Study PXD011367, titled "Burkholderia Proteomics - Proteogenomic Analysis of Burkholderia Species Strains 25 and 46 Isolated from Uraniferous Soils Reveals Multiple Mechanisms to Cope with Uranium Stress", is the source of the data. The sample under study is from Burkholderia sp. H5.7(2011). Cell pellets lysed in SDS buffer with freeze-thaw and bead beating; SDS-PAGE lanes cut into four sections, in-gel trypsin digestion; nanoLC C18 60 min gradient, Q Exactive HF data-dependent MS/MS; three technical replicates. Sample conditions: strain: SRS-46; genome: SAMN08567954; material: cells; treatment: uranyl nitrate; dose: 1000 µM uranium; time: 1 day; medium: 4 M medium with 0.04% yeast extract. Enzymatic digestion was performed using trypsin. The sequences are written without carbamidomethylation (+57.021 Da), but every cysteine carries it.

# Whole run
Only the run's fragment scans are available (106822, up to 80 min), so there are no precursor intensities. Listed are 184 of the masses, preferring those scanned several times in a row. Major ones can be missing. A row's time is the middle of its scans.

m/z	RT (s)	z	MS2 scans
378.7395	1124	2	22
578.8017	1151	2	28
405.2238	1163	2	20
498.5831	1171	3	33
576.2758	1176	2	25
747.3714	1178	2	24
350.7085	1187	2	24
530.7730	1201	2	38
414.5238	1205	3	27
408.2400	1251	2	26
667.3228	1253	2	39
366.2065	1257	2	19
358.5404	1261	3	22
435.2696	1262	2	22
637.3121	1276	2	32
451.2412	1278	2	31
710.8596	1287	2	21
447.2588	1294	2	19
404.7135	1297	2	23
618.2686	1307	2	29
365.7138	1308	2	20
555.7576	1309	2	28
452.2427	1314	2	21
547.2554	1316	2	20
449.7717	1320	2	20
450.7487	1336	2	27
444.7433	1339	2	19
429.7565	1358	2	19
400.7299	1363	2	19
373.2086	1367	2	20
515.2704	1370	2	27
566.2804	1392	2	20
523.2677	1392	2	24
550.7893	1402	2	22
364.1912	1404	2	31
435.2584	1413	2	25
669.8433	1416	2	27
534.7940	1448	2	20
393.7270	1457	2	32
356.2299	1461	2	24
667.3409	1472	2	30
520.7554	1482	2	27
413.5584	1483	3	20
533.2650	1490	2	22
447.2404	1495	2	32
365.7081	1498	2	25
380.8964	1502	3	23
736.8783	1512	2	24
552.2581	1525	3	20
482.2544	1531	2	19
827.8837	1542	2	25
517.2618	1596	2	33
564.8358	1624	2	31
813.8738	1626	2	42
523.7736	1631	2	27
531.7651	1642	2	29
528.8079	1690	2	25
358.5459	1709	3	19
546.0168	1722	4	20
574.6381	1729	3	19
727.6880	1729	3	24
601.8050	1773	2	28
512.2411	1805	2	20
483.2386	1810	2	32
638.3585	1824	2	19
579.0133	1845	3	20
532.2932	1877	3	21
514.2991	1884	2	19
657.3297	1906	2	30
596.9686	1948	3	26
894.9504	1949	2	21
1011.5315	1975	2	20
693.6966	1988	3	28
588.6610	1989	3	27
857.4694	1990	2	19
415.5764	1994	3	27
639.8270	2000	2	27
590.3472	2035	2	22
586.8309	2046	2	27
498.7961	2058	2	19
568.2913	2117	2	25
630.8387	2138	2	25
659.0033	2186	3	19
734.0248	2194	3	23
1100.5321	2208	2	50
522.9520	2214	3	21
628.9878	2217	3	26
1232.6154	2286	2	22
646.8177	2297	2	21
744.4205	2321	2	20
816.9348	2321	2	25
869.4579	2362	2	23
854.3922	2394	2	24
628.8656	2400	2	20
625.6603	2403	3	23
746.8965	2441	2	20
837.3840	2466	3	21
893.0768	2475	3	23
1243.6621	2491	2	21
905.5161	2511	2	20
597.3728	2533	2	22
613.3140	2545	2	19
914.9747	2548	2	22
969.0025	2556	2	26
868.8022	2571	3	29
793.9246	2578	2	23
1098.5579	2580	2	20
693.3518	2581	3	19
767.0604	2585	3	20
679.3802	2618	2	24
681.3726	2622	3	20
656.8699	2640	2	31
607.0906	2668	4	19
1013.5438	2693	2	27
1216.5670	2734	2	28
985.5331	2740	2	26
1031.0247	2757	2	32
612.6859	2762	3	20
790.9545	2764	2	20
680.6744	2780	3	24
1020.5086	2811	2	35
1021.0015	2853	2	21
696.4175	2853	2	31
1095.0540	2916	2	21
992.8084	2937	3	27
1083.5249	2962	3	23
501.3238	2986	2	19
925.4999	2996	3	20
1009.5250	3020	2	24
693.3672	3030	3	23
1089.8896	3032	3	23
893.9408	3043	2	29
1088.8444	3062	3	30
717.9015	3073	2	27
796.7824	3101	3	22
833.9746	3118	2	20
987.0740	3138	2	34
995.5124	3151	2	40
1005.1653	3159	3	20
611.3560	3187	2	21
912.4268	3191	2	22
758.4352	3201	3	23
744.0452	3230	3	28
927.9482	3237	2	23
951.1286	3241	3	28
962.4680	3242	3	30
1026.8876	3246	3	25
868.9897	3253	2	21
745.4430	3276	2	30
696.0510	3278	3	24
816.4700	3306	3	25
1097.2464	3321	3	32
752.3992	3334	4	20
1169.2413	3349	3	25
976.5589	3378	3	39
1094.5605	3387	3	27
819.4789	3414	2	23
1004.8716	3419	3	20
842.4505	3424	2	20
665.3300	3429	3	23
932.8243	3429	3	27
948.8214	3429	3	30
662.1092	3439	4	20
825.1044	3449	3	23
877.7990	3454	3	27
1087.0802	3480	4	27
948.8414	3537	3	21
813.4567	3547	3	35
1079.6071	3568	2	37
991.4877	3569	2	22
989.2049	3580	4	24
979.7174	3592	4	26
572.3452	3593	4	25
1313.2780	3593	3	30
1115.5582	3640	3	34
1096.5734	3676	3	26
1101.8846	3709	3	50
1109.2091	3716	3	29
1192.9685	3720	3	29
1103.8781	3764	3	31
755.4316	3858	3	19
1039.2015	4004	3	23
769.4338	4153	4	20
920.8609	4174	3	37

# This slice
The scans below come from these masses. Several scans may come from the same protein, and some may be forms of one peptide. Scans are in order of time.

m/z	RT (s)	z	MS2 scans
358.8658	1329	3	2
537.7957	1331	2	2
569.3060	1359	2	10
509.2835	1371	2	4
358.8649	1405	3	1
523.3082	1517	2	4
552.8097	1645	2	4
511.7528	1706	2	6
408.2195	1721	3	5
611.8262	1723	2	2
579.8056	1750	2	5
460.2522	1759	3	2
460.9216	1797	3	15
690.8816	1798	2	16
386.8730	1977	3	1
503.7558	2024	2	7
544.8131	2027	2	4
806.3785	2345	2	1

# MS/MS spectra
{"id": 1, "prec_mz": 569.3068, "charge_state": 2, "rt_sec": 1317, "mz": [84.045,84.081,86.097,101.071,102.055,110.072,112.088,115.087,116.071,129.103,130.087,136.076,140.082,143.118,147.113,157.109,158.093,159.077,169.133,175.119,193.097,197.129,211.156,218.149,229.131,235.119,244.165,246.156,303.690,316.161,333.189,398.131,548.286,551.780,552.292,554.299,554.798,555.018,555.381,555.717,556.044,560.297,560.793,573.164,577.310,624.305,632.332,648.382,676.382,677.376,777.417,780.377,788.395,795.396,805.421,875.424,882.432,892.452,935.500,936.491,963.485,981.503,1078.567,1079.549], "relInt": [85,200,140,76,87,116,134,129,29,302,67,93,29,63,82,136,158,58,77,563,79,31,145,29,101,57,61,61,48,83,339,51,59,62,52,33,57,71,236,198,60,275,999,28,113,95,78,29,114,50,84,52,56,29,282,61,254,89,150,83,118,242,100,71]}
Leading candidate: RVSYAVESAR, confident
Fragment annotation:
560.793,p-NH3 2+
175.119,y(1)
333.189,y(3)
805.421,b(7)
560.297,p-H2O 2+
882.432,y(8)
981.503,y(9)
158.093,y(1)-NH3
935.500,a(9)
157.109,y(1)-H2O
112.088,immonium R-NH3
963.485,b(9)
676.382,b(6)
577.310,b(5)
229.131,y(2)-NH3
136.076,immonium Y
892.452,b(8)
102.055,immonium E
84.045,immonium E-H2O
316.161,y(3)-NH3
632.332,y(6)
246.156,y(2)
875.424,b(8)-NH3
159.077,int SA
788.395,b(7)-NH3
648.382,a(6)
795.396,y(7)

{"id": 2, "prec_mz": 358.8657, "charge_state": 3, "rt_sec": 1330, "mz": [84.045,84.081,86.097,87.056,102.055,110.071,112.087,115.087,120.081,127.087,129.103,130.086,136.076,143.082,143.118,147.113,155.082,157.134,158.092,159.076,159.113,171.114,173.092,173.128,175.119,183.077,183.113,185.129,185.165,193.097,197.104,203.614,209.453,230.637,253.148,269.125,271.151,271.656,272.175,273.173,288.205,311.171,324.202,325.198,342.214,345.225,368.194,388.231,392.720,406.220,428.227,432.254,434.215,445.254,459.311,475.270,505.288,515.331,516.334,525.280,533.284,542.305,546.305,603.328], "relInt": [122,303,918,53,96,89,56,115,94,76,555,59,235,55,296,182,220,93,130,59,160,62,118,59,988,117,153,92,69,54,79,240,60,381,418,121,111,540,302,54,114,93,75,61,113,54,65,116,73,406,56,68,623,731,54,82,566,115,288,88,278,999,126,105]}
Leading candidate: GRGYVPGNVR, confident
Fragment annotation:
542.305,y(5)
175.119,y(1)
445.254,y(4)
434.215,b(4)
505.288,a(5)
271.656,y(5) 2+
406.220,a(4)
533.284,b(5)
136.076,immonium Y
158.092,y(1)-NH3
269.125,int PGN
388.231,y(3)
271.151,b(3)
525.280,y(5)-NH3
197.104,b(2)-NH3
368.194,int VPGN
112.087,immonium R-NH3
428.227,y(4)-NH3
87.056,immonium N

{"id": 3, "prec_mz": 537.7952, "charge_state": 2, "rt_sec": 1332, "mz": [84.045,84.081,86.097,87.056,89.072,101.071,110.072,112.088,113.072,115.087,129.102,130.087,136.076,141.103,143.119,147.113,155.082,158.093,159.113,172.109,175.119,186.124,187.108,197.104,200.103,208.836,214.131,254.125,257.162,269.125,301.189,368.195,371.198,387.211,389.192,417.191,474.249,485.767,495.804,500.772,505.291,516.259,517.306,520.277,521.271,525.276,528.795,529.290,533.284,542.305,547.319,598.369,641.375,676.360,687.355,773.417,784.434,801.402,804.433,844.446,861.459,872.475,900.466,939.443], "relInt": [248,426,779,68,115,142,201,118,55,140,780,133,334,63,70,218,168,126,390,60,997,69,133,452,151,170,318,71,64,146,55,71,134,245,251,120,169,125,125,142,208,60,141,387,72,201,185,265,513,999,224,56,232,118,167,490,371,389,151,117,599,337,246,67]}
The same neutral mass as scan 2, at another charge and at about the same time. The peaks in common include that scan's b(5), y(1) and y(5).
Leading candidate: GRGYVPGNVR, confident
Fragment annotation:
542.305,y(5)
175.119,y(1)
861.459,y(8)
533.284,b(5)
197.104,b(2)-NH3
801.402,b(8)
872.475,a(9)
136.076,immonium Y
214.131,b(2)
900.466,b(9)
641.375,y(6)
505.291,a(5)
525.276,y(5)-NH3
528.795,p-H2O 2+
155.082,int PG
687.355,b(7)
804.433,y(7)
269.125,int PGN
500.772,y(9)-NH3 2+
158.093,y(1)-NH3
417.191,b(4)-NH3
112.088,immonium R-NH3
368.195,int VPGN
254.125,b(3)-NH3
87.056,immonium N
257.162,y(2)-NH3
516.259,b(5)-NH3

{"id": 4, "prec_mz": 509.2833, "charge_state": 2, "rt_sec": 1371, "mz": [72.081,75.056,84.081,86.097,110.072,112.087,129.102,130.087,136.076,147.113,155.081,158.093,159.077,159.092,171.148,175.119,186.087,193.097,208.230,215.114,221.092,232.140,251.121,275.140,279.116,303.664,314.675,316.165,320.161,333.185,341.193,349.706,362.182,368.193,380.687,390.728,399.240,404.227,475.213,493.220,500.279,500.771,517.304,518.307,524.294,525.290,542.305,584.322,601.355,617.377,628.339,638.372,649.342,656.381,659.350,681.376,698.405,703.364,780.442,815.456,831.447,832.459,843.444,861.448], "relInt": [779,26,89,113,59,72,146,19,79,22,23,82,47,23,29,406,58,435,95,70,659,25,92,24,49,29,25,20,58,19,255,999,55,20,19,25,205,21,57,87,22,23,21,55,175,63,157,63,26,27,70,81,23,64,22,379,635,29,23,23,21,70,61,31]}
Leading candidate: GYVPGNVRR, tentative
Fragment annotation:
349.706,y(6) 2+
72.081,immonium V
221.092,b(2)
698.405,y(6)
193.097,a(2)
175.119,y(1)
681.376,y(6)-NH3
341.193,y(6)-NH3 2+
399.240,y(7) 2+
524.294,int PGNVR
158.093,y(1)-NH3
136.076,immonium Y
112.087,immonium R-NH3
584.322,y(5)-NH3
843.444,b(8)
320.161,b(3)
601.355,y(5)
390.728,y(7)-NH3 2+
500.771,p-NH3 2+
155.081,int PG
780.442,y(7)-NH3
815.456,a(8)
500.279,p-H2O 2+
368.193,int VPGN

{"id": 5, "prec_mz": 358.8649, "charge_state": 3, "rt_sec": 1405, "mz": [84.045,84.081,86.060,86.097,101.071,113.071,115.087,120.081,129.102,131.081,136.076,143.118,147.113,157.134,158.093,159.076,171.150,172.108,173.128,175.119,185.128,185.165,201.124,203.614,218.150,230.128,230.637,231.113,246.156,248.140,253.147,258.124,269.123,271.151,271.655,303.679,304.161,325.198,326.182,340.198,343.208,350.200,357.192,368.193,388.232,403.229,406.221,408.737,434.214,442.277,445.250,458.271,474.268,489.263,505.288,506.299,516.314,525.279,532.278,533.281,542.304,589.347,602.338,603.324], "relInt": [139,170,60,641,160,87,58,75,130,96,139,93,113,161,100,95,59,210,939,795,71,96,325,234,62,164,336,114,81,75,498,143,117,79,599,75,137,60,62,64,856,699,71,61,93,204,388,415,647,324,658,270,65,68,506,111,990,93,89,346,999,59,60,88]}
The same precursor as scan 2. Shared peaks include that scan's b(3), b(4), b(5), y(1), y(3), y(4), y(5) and y(5) 2+.
Leading candidate: GRGYVPGNVR, confident
Fragment annotation:
542.304,y(5)
175.119,y(1)
445.250,y(4)
434.214,b(4)
271.655,y(5) 2+
505.288,a(5)
406.221,a(4)
533.281,b(5)
136.076,immonium Y
269.123,int PGN
158.093,y(1)-NH3
525.279,y(5)-NH3
388.232,y(3)
271.151,b(3)
368.193,int VPGN

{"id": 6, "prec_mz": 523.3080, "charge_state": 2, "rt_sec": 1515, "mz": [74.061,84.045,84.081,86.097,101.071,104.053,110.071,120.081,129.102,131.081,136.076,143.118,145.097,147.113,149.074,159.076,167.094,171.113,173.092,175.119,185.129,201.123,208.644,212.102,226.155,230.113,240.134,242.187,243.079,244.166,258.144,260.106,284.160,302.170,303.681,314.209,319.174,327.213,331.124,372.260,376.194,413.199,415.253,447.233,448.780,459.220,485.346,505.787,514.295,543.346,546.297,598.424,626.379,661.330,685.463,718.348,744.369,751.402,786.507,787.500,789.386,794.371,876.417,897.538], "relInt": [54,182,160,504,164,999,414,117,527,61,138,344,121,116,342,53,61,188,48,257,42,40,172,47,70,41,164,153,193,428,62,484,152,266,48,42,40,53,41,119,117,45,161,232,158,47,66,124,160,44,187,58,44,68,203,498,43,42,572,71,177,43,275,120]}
Leading candidate: MQTSLLKPK, confident
Fragment annotation:
104.053,immonium M
786.507,y(7)
129.102,y(1)-H2O
86.097,immonium L/I
260.106,b(2)
244.166,y(2)
302.170,int TSL
685.463,y(6)
243.079,b(2)-NH3
84.045,immonium Q-NH3
101.071,immonium Q
415.253,int TSLL
84.081,immonium K-NH3
448.780,y(8)-H2O 2+
284.160,int TSL-H2O
897.538,y(8)-NH3
372.260,y(3)
147.113,y(1)
226.155,y(2)-H2O
485.346,y(4)
598.424,y(5)
74.061,immonium T
314.209,int SLL

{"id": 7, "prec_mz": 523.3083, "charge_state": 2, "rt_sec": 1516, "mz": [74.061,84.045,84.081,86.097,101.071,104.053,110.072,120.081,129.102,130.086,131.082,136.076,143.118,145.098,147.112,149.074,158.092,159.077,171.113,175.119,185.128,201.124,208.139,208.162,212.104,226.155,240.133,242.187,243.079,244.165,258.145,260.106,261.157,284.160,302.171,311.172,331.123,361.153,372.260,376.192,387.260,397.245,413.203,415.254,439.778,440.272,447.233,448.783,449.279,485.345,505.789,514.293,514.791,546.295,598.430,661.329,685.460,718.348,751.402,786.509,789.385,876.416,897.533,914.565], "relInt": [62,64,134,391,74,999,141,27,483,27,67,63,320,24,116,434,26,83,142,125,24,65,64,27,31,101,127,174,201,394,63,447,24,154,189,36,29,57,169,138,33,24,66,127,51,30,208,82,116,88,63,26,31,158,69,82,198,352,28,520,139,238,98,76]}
Same precursor as scan 6 and at about the same time. The peaks in common include that scan's b(2), y(1), y(2), y(3), y(4), y(5), y(6) and y(7).
Leading candidate: MQTSLLKPK, confident
Fragment annotation:
104.053,immonium M
786.509,y(7)
129.102,y(1)-H2O
260.106,b(2)
244.165,y(2)
86.097,immonium L/I
243.079,b(2)-NH3
685.460,y(6)
302.171,int TSL
242.187,int LK
372.260,y(3)
284.160,int TSL-H2O
84.081,immonium K-NH3
415.254,int TSLL
147.112,y(1)
226.155,y(2)-H2O
897.533,y(8)-NH3
485.345,y(4)
448.783,y(8)-H2O 2+
914.565,y(8)
101.071,immonium Q
598.430,y(5)
201.124,int SL
84.045,immonium Q-NH3
74.061,immonium T
361.153,b(3)
514.791,p-NH3 2+
130.086,y(1)-NH3

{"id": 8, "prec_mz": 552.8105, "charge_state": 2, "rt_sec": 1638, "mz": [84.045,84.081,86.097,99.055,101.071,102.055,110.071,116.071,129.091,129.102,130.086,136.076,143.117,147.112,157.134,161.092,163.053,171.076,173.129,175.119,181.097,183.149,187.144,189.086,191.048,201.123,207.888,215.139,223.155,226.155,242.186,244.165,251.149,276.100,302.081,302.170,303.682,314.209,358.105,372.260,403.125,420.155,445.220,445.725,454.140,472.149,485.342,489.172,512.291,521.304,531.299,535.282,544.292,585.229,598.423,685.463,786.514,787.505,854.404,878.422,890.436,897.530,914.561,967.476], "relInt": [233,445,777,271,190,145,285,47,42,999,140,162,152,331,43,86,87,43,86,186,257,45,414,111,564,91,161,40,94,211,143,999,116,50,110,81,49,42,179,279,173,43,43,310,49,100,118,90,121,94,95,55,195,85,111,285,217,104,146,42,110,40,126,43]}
Compared with scan 7, this peptide measures about 59.00 Da heavier. Shared peaks include that scan's y(1), y(2), y(3), y(4), y(5), y(6), y(7) and y(8). Moved by the same mass: scan 7's b(3) to 420.155.
Leading candidate: [Carbamyl]-M[Oxidation]QTSLLKPK, fairly confident
Fragment annotation:
244.165,y(2)
129.102,y(1)-H2O
86.097,immonium L/I
191.048,b(1)
84.081,immonium K-NH3
147.112,y(1)
685.463,y(6)
372.260,y(3)
84.045,immonium Q-NH3
786.514,y(7)
226.155,y(2)-H2O
544.292,p-NH3 2+
101.071,immonium Q
403.125,b(3)-NH3
242.186,int LK
130.086,y(1)-NH3
914.561,y(8)
485.342,y(4)
598.423,y(5)
189.086,int TS
302.081,b(2)-NH3
201.123,int SL
489.172,b(4)-H2O
163.053,a(1)
173.129,int SL-CO
161.092,int TS-CO
302.170,int TSL
171.076,int TS-H2O
420.155,b(3)
314.209,int SLL
897.530,y(8)-NH3

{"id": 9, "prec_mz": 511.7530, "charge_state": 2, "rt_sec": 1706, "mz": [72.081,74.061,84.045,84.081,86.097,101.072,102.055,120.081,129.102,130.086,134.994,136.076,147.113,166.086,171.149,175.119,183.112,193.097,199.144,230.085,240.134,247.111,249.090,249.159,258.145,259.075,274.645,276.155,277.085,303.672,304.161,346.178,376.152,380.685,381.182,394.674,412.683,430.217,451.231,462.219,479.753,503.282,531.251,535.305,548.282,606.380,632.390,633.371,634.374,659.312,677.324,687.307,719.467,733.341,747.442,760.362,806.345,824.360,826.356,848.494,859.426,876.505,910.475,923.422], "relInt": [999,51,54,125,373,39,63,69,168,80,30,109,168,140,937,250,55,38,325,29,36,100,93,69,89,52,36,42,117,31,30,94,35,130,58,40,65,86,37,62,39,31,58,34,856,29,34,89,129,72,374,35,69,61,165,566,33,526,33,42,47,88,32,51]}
Leading candidate: VVM[Oxidation]EPFER, confident
Fragment annotation:
72.081,immonium V
171.149,a(2)
548.282,y(4)
760.362,y(6)-CH4SO
824.360,y(6)
677.324,y(5)
199.144,b(2)
175.119,y(1)
380.685,y(6)-CH4SO 2+
277.085,int M[Oxidation]E
247.111,int VM[Oxidation]
346.178,b(3)
249.090,int M[Oxidation]E-CO
430.217,y(7)-CH4SO 2+
659.312,y(5)-H2O
120.081,immonium F
412.683,y(6) 2+
102.055,immonium E
462.219,y(7) 2+
531.251,y(4)-NH3
84.045,immonium E-H2O
259.075,int M[Oxidation]E-H2O
923.422,y(7)
859.426,y(7)-CH4SO
479.753,p-CH4SO 2+
451.231,y(3)
274.645,y(4) 2+
376.152,int VM[Oxidation]E
806.345,y(6)-H2O
304.161,y(2)

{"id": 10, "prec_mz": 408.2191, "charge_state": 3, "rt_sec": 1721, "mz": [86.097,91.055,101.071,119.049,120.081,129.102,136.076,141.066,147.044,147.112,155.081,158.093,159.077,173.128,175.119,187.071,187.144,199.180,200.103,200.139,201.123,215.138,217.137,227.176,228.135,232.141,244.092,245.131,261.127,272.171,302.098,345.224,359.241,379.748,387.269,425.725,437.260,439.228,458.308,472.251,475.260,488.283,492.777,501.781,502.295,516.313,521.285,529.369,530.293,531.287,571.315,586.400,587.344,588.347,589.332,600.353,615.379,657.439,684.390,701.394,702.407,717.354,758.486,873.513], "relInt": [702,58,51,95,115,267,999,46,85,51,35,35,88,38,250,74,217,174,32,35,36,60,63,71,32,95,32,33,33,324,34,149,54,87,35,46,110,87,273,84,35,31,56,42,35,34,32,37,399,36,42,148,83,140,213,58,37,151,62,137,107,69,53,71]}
Leading candidate: YGEDTAKIIGR, confident
Fragment annotation:
136.076,immonium Y
86.097,immonium L/I
530.293,y(10) 2+
458.308,y(4)
175.119,y(1)
199.180,int II-CO
657.439,y(6)
345.224,y(3)
586.400,y(5)
437.260,y(8) 2+
232.141,y(2)
159.077,int GE-CO
379.748,y(7) 2+
187.071,int GE
227.176,int II
873.513,y(8)
492.777,y(9)-H2O 2+
758.486,y(7)
501.781,y(9) 2+
200.139,int AK
158.093,y(1)-NH3
302.098,int GED
521.285,y(10)-H2O 2+

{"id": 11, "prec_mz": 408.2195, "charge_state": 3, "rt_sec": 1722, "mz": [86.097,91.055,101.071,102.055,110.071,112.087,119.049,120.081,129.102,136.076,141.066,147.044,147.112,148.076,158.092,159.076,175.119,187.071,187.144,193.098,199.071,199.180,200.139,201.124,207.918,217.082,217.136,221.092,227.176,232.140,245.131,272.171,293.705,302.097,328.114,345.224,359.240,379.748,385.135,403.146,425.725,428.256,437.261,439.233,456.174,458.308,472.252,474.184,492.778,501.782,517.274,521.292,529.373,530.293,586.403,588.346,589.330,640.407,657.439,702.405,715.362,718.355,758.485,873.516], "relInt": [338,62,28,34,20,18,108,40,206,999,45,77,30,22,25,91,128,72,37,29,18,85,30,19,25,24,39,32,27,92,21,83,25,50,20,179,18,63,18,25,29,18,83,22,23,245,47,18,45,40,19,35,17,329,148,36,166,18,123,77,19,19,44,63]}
The same precursor as scan 10 and at about the same time. Shared peaks include scan 10's y(5), y(6), y(7), y(7) 2+, y(8), y(8) 2+, y(9) 2+ and y(10) 2+.
Leading candidate: YGEDTAKIIGR, confident
Fragment annotation:
136.076,immonium Y
86.097,immonium L/I
530.293,y(10) 2+
458.308,y(4)
345.224,y(3)
586.403,y(5)
175.119,y(1)
657.439,y(6)
232.140,y(2)
159.076,int GE-CO
199.180,int II-CO
437.261,y(8) 2+
187.071,int GE
379.748,y(7) 2+
873.516,y(8)
302.097,int GED
492.778,y(9)-H2O 2+
758.485,y(7)
501.782,y(9) 2+
521.292,y(10)-H2O 2+
102.055,immonium E
221.092,b(2)
200.139,int AK
193.098,a(2)
227.176,int II
403.146,int GEDT
293.705,y(5) 2+
158.092,y(1)-NH3
217.082,int DT
428.256,y(8)-H2O 2+
199.071,int DT-H2O
112.087,immonium R-NH3

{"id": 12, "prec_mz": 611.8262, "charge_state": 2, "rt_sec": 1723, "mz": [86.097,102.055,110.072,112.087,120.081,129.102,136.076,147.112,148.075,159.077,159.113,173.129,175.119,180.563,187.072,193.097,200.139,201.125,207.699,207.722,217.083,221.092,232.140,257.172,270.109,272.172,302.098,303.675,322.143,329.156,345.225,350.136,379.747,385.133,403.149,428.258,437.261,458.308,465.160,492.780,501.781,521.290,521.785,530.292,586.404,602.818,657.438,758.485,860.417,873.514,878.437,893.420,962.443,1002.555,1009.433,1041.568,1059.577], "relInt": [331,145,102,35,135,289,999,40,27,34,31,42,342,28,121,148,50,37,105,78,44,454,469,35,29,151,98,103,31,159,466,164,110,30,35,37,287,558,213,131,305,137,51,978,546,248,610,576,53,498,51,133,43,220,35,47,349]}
Same neutral mass as scan 11, at another charge and at about the same time. The peaks in common include that scan's y(5), y(6), y(7), y(7) 2+, y(8), y(8) 2+, y(9) 2+ and y(10) 2+.
Leading candidate: YGEDTAKIIGR, confident
Fragment annotation:
136.076,immonium Y
530.292,y(10) 2+
657.438,y(6)
758.485,y(7)
458.308,y(4)
586.404,y(5)
873.514,y(8)
232.140,y(2)
345.225,y(3)
221.092,b(2)
1059.577,y(10)
175.119,y(1)
86.097,immonium L/I
501.781,y(9) 2+
437.261,y(8) 2+
602.818,p-H2O 2+
1002.555,y(9)
465.160,b(4)
350.136,b(3)
193.097,a(2)
102.055,immonium E
521.290,y(10)-H2O 2+
492.780,y(9)-H2O 2+
187.072,int GE
379.747,y(7) 2+
302.098,int GED
860.417,b(8)-H2O
521.785,y(10)-NH3 2+
200.139,int AK
1041.568,y(10)-H2O
217.083,int DT
428.258,y(8)-H2O 2+
112.087,immonium R-NH3
403.149,int GEDT
159.077,int GE-CO
322.143,a(3)

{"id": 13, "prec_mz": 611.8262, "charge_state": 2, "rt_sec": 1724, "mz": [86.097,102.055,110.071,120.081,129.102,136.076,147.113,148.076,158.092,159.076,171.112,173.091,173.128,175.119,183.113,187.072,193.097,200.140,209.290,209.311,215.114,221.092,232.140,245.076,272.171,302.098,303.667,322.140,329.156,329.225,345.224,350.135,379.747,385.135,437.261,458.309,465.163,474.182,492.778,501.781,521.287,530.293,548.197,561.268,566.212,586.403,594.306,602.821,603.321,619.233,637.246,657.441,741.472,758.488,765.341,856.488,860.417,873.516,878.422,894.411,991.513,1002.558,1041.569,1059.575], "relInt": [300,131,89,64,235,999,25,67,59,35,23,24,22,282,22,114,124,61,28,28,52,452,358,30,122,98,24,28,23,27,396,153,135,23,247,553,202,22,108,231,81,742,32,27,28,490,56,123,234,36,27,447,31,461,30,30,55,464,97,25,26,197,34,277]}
Same precursor as scan 12 and at about the same time. Shared peaks include scan 12's y(7), y(7) 2+, y(8), y(8) 2+, y(9), y(9) 2+, y(10) and y(10) 2+.
Leading candidate: YGEDTAKIIGR, confident
Fragment annotation:
136.076,immonium Y
530.293,y(10) 2+
458.309,y(4)
586.403,y(5)
873.516,y(8)
758.488,y(7)
221.092,b(2)
657.441,y(6)
345.224,y(3)
232.140,y(2)
86.097,immonium L/I
175.119,y(1)
1059.575,y(10)
437.261,y(8) 2+
501.781,y(9) 2+
465.163,b(4)
1002.558,y(9)
350.135,b(3)
379.747,y(7) 2+
102.055,immonium E
193.097,a(2)
602.821,p-H2O 2+
187.072,int GE
492.778,y(9)-H2O 2+
302.098,int GED
878.422,b(8)
521.287,y(10)-H2O 2+
200.140,int AK
158.092,y(1)-NH3
860.417,b(8)-H2O
215.114,y(2)-NH3
619.233,b(6)-H2O
159.076,int GE-CO
1041.569,y(10)-H2O
548.197,b(5)-H2O
856.488,y(8)-NH3
765.341,b(7)
245.076,int ED
322.140,a(3)
566.212,b(5)
329.225,y(6) 2+
637.246,b(6)
991.513,b(9)
173.091,int TA
171.112,int IG

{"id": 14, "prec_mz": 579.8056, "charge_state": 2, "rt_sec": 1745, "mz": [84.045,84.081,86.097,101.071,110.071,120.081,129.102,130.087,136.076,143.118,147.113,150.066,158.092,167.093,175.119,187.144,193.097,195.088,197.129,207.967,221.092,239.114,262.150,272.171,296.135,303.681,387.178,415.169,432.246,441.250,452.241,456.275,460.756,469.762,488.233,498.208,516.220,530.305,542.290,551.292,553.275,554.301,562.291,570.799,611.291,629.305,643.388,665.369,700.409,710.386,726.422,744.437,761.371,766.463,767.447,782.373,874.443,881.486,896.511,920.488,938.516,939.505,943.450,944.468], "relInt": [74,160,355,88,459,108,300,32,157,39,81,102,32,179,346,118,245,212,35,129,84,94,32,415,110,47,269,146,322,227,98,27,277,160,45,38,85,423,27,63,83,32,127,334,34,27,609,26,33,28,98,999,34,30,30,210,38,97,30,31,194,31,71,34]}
Leading candidate: GYGHTLGNALR, confident
Fragment annotation:
744.437,y(7)
643.388,y(6)
110.071,immonium H
530.305,y(5)
86.097,immonium L/I
175.119,y(1)
570.799,p-H2O 2+
432.246,y(8)-H2O 2+
460.756,y(9)-H2O 2+
387.178,a(4)
193.097,a(2)
441.250,y(8) 2+
195.088,int GH
938.516,y(9)
167.093,int GH-CO
469.762,y(9) 2+
136.076,immonium Y
415.169,b(4)
296.135,int GHT
726.422,y(7)-H2O
239.114,int HT
516.220,b(5)
221.092,b(2)
551.292,y(10) 2+
498.208,b(5)-H2O
611.291,b(6)-H2O
158.092,y(1)-NH3
629.305,b(6)
542.290,y(10)-H2O 2+

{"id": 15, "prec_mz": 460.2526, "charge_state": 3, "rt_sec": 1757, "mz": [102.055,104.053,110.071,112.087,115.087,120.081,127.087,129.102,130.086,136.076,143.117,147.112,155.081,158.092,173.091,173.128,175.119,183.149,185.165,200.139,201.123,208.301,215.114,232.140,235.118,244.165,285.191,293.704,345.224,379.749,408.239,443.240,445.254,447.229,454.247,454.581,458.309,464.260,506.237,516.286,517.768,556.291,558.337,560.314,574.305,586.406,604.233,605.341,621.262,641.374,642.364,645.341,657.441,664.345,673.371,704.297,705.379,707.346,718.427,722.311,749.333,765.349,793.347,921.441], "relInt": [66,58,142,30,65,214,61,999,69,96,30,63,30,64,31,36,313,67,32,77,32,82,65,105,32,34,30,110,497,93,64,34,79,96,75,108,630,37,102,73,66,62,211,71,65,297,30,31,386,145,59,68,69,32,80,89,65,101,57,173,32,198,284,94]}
Relative to scan 12, the neutral mass is about 156.10 Da heavier. Recurring here: that scan's y(1), y(2), y(3), y(4), y(5), y(6) and y(7) 2+. Shifted by that mass: that scan's b(3) to 506.237 (b(4) here), b(4) to 621.262 (b(5) here).
Leading candidate: RYGEDTAKIIGR, confident
Fragment annotation:
458.309,y(4)
345.224,y(3)
621.262,b(5)
175.119,y(1)
586.406,y(5)
793.347,b(7)
765.349,a(7)
722.311,b(6)
293.704,y(5) 2+
454.581,p-NH3 3+
232.140,y(2)
506.237,b(4)
136.076,immonium Y
921.441,b(8)
379.749,y(7) 2+
704.297,b(6)-H2O
200.139,int AK
454.247,p-H2O 3+
657.441,y(6)
517.768,b(9) 2+
102.055,immonium E
215.114,y(2)-NH3
574.305,b(10) 2+
158.092,y(1)-NH3
173.091,int TA
285.191,y(5)-NH3 2+
112.087,immonium R-NH3
604.233,b(5)-NH3
155.081,int TA-H2O

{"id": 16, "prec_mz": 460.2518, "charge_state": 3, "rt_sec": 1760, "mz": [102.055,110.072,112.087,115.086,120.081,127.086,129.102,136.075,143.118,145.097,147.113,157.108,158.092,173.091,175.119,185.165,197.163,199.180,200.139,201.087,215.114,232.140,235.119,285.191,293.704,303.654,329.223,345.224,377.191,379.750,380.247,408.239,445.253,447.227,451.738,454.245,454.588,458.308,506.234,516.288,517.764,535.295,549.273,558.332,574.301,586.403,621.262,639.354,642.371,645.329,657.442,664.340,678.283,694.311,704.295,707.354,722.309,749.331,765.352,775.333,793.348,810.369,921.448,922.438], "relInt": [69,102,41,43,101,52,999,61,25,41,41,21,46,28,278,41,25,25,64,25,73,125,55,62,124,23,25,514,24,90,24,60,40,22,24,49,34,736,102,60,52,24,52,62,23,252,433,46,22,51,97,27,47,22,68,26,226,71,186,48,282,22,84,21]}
Same precursor as scan 15 and at about the same time. Shared peaks include that scan's y(1), y(2), y(3), y(4), y(5), y(5) 2+, y(6) and y(7) 2+.
Leading candidate: RYGEDTAKIIGR, confident
Fragment annotation:
458.308,y(4)
345.224,y(3)
621.262,b(5)
793.348,b(7)
175.119,y(1)
586.403,y(5)
722.309,b(6)
765.352,a(7)
232.140,y(2)
293.704,y(5) 2+
506.234,b(4)
657.442,y(6)
379.750,y(7) 2+
921.448,b(8)
215.114,y(2)-NH3
102.055,immonium E
704.295,b(6)-H2O
200.139,int AK
285.191,y(5)-NH3 2+
136.075,immonium Y
517.764,b(9) 2+
454.245,p-H2O 3+
775.333,b(7)-H2O
158.092,y(1)-NH3
112.087,immonium R-NH3
145.097,int TA-CO
173.091,int TA
329.223,y(6) 2+
377.191,b(3)
574.301,b(10) 2+
694.311,a(6)
157.108,y(1)-H2O

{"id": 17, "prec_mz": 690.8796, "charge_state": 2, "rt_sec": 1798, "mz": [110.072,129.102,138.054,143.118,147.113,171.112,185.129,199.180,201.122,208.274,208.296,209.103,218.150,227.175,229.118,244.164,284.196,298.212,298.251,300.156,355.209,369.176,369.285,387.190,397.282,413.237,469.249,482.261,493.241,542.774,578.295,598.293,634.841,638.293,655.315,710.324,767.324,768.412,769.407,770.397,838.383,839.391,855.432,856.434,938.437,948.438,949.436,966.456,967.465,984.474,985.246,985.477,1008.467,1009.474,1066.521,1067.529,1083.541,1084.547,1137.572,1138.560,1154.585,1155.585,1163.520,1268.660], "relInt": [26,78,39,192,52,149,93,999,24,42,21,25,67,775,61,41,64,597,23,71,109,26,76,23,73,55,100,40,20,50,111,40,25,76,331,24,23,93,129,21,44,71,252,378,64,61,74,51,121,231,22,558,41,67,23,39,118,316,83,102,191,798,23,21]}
Leading candidate: IIAVESLGENHAK, confident
Fragment annotation:
199.180,a(2)
227.175,b(2)
298.212,b(3)
655.315,y(6)
855.432,y(8)
984.474,y(9)
143.118,int AV-CO
1154.585,y(11)
171.112,int AV
1083.541,y(10)
355.209,y(3)
469.249,y(4)
185.129,int IA
129.102,y(1)-H2O
638.293,y(6)-NH3
369.285,a(4)
397.282,b(4)
300.156,int AVE
218.150,y(2)
284.196,int IAV
229.118,int VE
413.237,int IAVE
147.113,y(1)
966.456,y(9)-H2O
598.293,y(5)
110.072,immonium H
209.103,int HA
201.122,y(2)-NH3
387.190,int AVES
1066.521,y(10)-NH3

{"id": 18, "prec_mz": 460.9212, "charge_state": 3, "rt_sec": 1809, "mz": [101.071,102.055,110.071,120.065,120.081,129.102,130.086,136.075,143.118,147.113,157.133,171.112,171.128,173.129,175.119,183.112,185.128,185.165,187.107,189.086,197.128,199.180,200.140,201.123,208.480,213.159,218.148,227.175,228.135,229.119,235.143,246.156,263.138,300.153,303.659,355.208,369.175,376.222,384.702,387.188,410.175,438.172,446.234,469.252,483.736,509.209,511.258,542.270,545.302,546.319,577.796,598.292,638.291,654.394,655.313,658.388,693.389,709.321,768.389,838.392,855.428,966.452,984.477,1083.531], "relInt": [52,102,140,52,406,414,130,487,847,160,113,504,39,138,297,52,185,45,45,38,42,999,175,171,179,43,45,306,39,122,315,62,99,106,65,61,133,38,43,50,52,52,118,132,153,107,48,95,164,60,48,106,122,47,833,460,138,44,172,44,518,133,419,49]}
Same neutral mass as scan 17, in a different charge state and at about the same time. The peaks in common include scan 17's y(2), y(3), y(4), y(5), y(6), y(8), y(9) and y(10).
Leading candidate: IIAVESLGENHAK, confident
Fragment annotation:
199.180,a(2)
143.118,int AV-CO
655.313,y(6)
855.428,y(8)
171.112,int AV
984.477,y(9)
129.102,y(1)-H2O
227.175,b(2)
185.128,int IA
200.140,y(2)-H2O
768.389,y(7)
201.123,y(2)-NH3
147.113,y(1)
483.736,y(9)-H2O 2+
110.071,immonium H
966.452,y(9)-H2O
469.252,y(4)
130.086,y(1)-NH3
229.119,int VE
638.291,y(6)-NH3
157.133,int IA-CO
598.292,y(5)
300.153,int AVE
102.055,immonium E
542.270,y(10) 2+
355.208,y(3)
438.172,int GENH
387.188,int AVES
1083.531,y(10)
577.796,y(11) 2+
218.148,y(2)
838.392,y(8)-NH3
384.702,y(7) 2+

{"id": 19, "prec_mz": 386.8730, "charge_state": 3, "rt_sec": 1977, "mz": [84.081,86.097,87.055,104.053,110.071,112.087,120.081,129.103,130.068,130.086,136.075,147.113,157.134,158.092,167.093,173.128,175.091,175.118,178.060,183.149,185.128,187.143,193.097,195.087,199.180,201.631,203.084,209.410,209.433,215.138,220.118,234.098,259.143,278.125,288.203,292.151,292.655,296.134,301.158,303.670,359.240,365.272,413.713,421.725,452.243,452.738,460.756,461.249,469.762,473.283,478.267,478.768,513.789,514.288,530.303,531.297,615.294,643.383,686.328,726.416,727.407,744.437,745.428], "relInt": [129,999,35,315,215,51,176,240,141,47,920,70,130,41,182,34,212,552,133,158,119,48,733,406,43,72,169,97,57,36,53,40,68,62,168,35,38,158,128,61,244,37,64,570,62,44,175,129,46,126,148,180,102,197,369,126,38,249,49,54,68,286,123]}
Same neutral mass as scan 14, at another charge, but 4 min later. The peaks in common include that scan's y(1), y(5), y(6), y(7) and y(9) 2+.
Leading candidate: GYGHTLGNALR, confident
Fragment annotation:
86.097,immonium L/I
136.075,immonium Y
193.097,a(2)
175.118,y(1)
195.087,int GH
530.303,y(5)
744.437,y(7)
643.383,y(6)
359.240,y(3)
110.071,immonium H
167.093,int GH-CO
460.756,y(9)-H2O 2+
203.084,b(2)-H2O
288.203,y(2)
296.134,int GHT
157.134,int AL-CO
461.249,y(9)-NH3 2+
473.283,y(4)
185.128,int AL
727.407,y(7)-NH3
278.125,int GHT-H2O
112.087,immonium R-NH3
686.328,b(7)
187.143,int TL-CO
469.762,y(9) 2+
158.092,y(1)-NH3
215.138,int TL
87.055,immonium N

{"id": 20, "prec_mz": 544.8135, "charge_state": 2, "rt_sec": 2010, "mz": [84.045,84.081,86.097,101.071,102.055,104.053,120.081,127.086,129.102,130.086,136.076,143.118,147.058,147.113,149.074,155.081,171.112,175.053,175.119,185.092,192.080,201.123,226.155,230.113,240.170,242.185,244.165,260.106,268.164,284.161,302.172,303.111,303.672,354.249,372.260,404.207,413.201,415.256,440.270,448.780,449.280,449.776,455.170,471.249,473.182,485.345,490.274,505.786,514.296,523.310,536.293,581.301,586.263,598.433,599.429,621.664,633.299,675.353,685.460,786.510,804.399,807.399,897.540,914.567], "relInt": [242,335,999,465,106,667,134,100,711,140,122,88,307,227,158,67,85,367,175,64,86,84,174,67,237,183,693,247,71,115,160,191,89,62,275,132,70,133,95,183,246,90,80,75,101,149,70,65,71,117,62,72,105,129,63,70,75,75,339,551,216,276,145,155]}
Relative to scan 8, this peptide measures about 15.99 Da lighter. The peaks in common include that scan's y(1), y(2), y(3), y(4), y(5), y(6), y(7) and y(8). Shifted by that mass: scan 8's b(1) to 175.053.
Leading candidate: [Carbamyl]-MQTSLLKPK, fairly confident
Fragment annotation:
86.097,immonium L/I
129.102,y(1)-H2O
244.165,y(2)
104.053,immonium M
786.510,y(7)
101.071,immonium Q
175.053,b(1)
685.460,y(6)
84.081,immonium K-NH3
147.058,a(1)
372.260,y(3)
84.045,immonium Q-NH3
147.113,y(1)
303.111,b(2)
448.780,y(8)-H2O 2+
242.185,int LK
226.155,y(2)-H2O
302.172,int TSL
914.567,y(8)
485.345,y(4)
897.540,y(8)-NH3
130.086,y(1)-NH3
415.256,int TSLL
598.433,y(5)
284.161,int TSL-H2O
586.263,b(5)-H2O
473.182,b(4)-H2O
201.123,int SL
230.113,int QT
536.293,p-NH3 2+
354.249,y(3)-H2O

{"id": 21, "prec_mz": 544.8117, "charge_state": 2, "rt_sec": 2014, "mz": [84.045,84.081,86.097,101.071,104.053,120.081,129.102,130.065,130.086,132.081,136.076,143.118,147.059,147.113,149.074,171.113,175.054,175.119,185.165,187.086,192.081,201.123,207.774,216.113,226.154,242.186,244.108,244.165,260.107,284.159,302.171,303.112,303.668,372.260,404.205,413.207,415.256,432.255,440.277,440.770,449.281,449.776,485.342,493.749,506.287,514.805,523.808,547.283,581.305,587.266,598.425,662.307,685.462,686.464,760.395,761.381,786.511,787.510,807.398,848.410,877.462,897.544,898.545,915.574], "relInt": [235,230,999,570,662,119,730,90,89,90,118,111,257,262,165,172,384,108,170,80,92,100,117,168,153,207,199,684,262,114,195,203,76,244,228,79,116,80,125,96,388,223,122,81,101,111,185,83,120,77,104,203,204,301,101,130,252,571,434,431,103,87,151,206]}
The same precursor as scan 20 and at about the same time. Recurring here: that scan's b(2), y(1), y(2), y(3), y(4), y(5), y(6) and y(7).
Leading candidate: [Carbamyl]-MQTSLLKPK, fairly confident
Fragment annotation:
86.097,immonium L/I
129.102,y(1)-H2O
244.165,y(2)
104.053,immonium M
101.071,immonium Q
175.054,b(1)
147.113,y(1)
147.059,a(1)
786.511,y(7)
372.260,y(3)
84.045,immonium Q-NH3
84.081,immonium K-NH3
685.462,y(6)
303.112,b(2)
302.171,int TSL
226.154,y(2)-H2O
485.342,y(4)
415.256,int TSLL
284.159,int TSL-H2O
598.425,y(5)
130.086,y(1)-NH3
897.544,y(8)-NH3

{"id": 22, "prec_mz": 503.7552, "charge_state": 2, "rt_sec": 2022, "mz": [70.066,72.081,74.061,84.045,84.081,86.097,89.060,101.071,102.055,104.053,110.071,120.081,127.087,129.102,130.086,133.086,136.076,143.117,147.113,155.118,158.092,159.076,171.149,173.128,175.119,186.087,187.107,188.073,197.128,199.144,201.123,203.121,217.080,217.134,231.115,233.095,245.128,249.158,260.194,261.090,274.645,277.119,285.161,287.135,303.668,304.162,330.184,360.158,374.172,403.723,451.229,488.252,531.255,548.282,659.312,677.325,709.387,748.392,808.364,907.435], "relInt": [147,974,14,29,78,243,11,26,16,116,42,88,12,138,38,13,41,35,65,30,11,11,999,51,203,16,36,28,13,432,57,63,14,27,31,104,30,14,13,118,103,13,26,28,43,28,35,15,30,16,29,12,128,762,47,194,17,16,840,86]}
Against scan 9, this peptide measures about 16.00 Da lighter. Recurring here: that scan's b(2), y(1), y(2), y(3), y(4), y(4) 2+ and y(5). Moved by the same mass: that scan's b(3) to 330.184, y(6) to 808.364, y(7) to 907.435.
Leading candidate: VVMEPFER, confident
Fragment annotation:
171.149,a(2)
72.081,immonium V
808.364,y(6)
548.282,y(4)
199.144,b(2)
175.119,y(1)
677.325,y(5)
70.066,immonium P
531.255,y(4)-NH3
261.090,int ME
104.053,immonium M
233.095,int ME-CO
274.645,y(4) 2+
120.081,immonium F
907.435,y(7)
203.121,int VM-CO
659.312,y(5)-H2O
330.184,b(3)
231.115,int VM
374.172,int EPF
245.128,int PF
451.229,y(3)
84.045,immonium E-H2O
304.162,y(2)
287.135,y(2)-NH3
217.134,int PF-CO
102.055,immonium E
360.158,int VME
277.119,int FE
158.092,y(1)-NH3

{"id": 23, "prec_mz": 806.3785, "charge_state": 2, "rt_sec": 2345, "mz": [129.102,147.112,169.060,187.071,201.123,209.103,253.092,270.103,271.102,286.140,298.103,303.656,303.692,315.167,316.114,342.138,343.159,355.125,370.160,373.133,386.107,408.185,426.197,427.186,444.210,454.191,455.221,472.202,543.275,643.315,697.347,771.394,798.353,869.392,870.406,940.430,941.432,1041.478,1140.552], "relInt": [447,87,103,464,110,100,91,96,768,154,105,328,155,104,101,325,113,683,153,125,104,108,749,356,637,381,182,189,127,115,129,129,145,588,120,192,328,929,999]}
Leading candidate: EGEGVVTAGDIELAHD, confident
Fragment annotation:
1140.552,y(11)
1041.478,y(10)
271.102,y(2)
426.197,y(8)-H2O 2+
355.125,b(4)-H2O
869.392,y(8)
187.071,b(2)
454.191,b(5)-H2O
342.138,y(3)
940.430,y(9)
472.202,b(5)
455.221,y(4)
286.140,int EGV
697.347,y(6)
373.133,b(4)
343.159,int GEGV
201.123,int VT
298.103,b(3)-H2O
169.060,b(2)-H2O
316.114,b(3)
209.103,int AH
253.092,y(2)-H2O

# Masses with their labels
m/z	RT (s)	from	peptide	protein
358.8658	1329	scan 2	GRGYVPGNVR	rpoA
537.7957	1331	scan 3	GRGYVPGNVR	rpoA
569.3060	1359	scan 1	RVSYAVESAR	rpoA
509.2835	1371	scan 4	GYVPGNVRR (uncertain)	rpoA, if the peptide is right
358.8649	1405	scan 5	GRGYVPGNVR	rpoA
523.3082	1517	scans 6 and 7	MQTSLLKPK	rpoA
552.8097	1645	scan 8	[Carbamyl]-M[Oxidation]QTSLLKPK	rpoA
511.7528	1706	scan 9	VVM[Oxidation]EPFER	rpoA
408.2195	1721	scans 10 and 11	YGEDTAKIIGR	rpoA
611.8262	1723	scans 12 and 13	YGEDTAKIIGR	rpoA
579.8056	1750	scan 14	GYGHTLGNALR	rpoA
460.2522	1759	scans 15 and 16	RYGEDTAKIIGR	rpoA
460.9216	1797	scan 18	IIAVESLGENHAK	a variant or close relative of rpoA
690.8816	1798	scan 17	IIAVESLGENHAK	a variant or close relative of rpoA
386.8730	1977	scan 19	GYGHTLGNALR	rpoA
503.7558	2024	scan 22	VVMEPFER	rpoA
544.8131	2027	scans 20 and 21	[Carbamyl]-MQTSLLKPK	rpoA
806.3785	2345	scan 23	EGEGVVTAGDIELAHD	rpoA

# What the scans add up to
- Scans 1, 2, 3, 5, 6, 7, 8, 9, 10, 11, 12, 13, 14, 15, 16, 17, 18, 19, 20, 21, 22 and 23: 9 peptides of DNA-directed RNA polymerase subunit alpha (rpoA, A0A081V0W0, Burkholderia cepacia) or of its close relatives. Scan 4 may belong here too.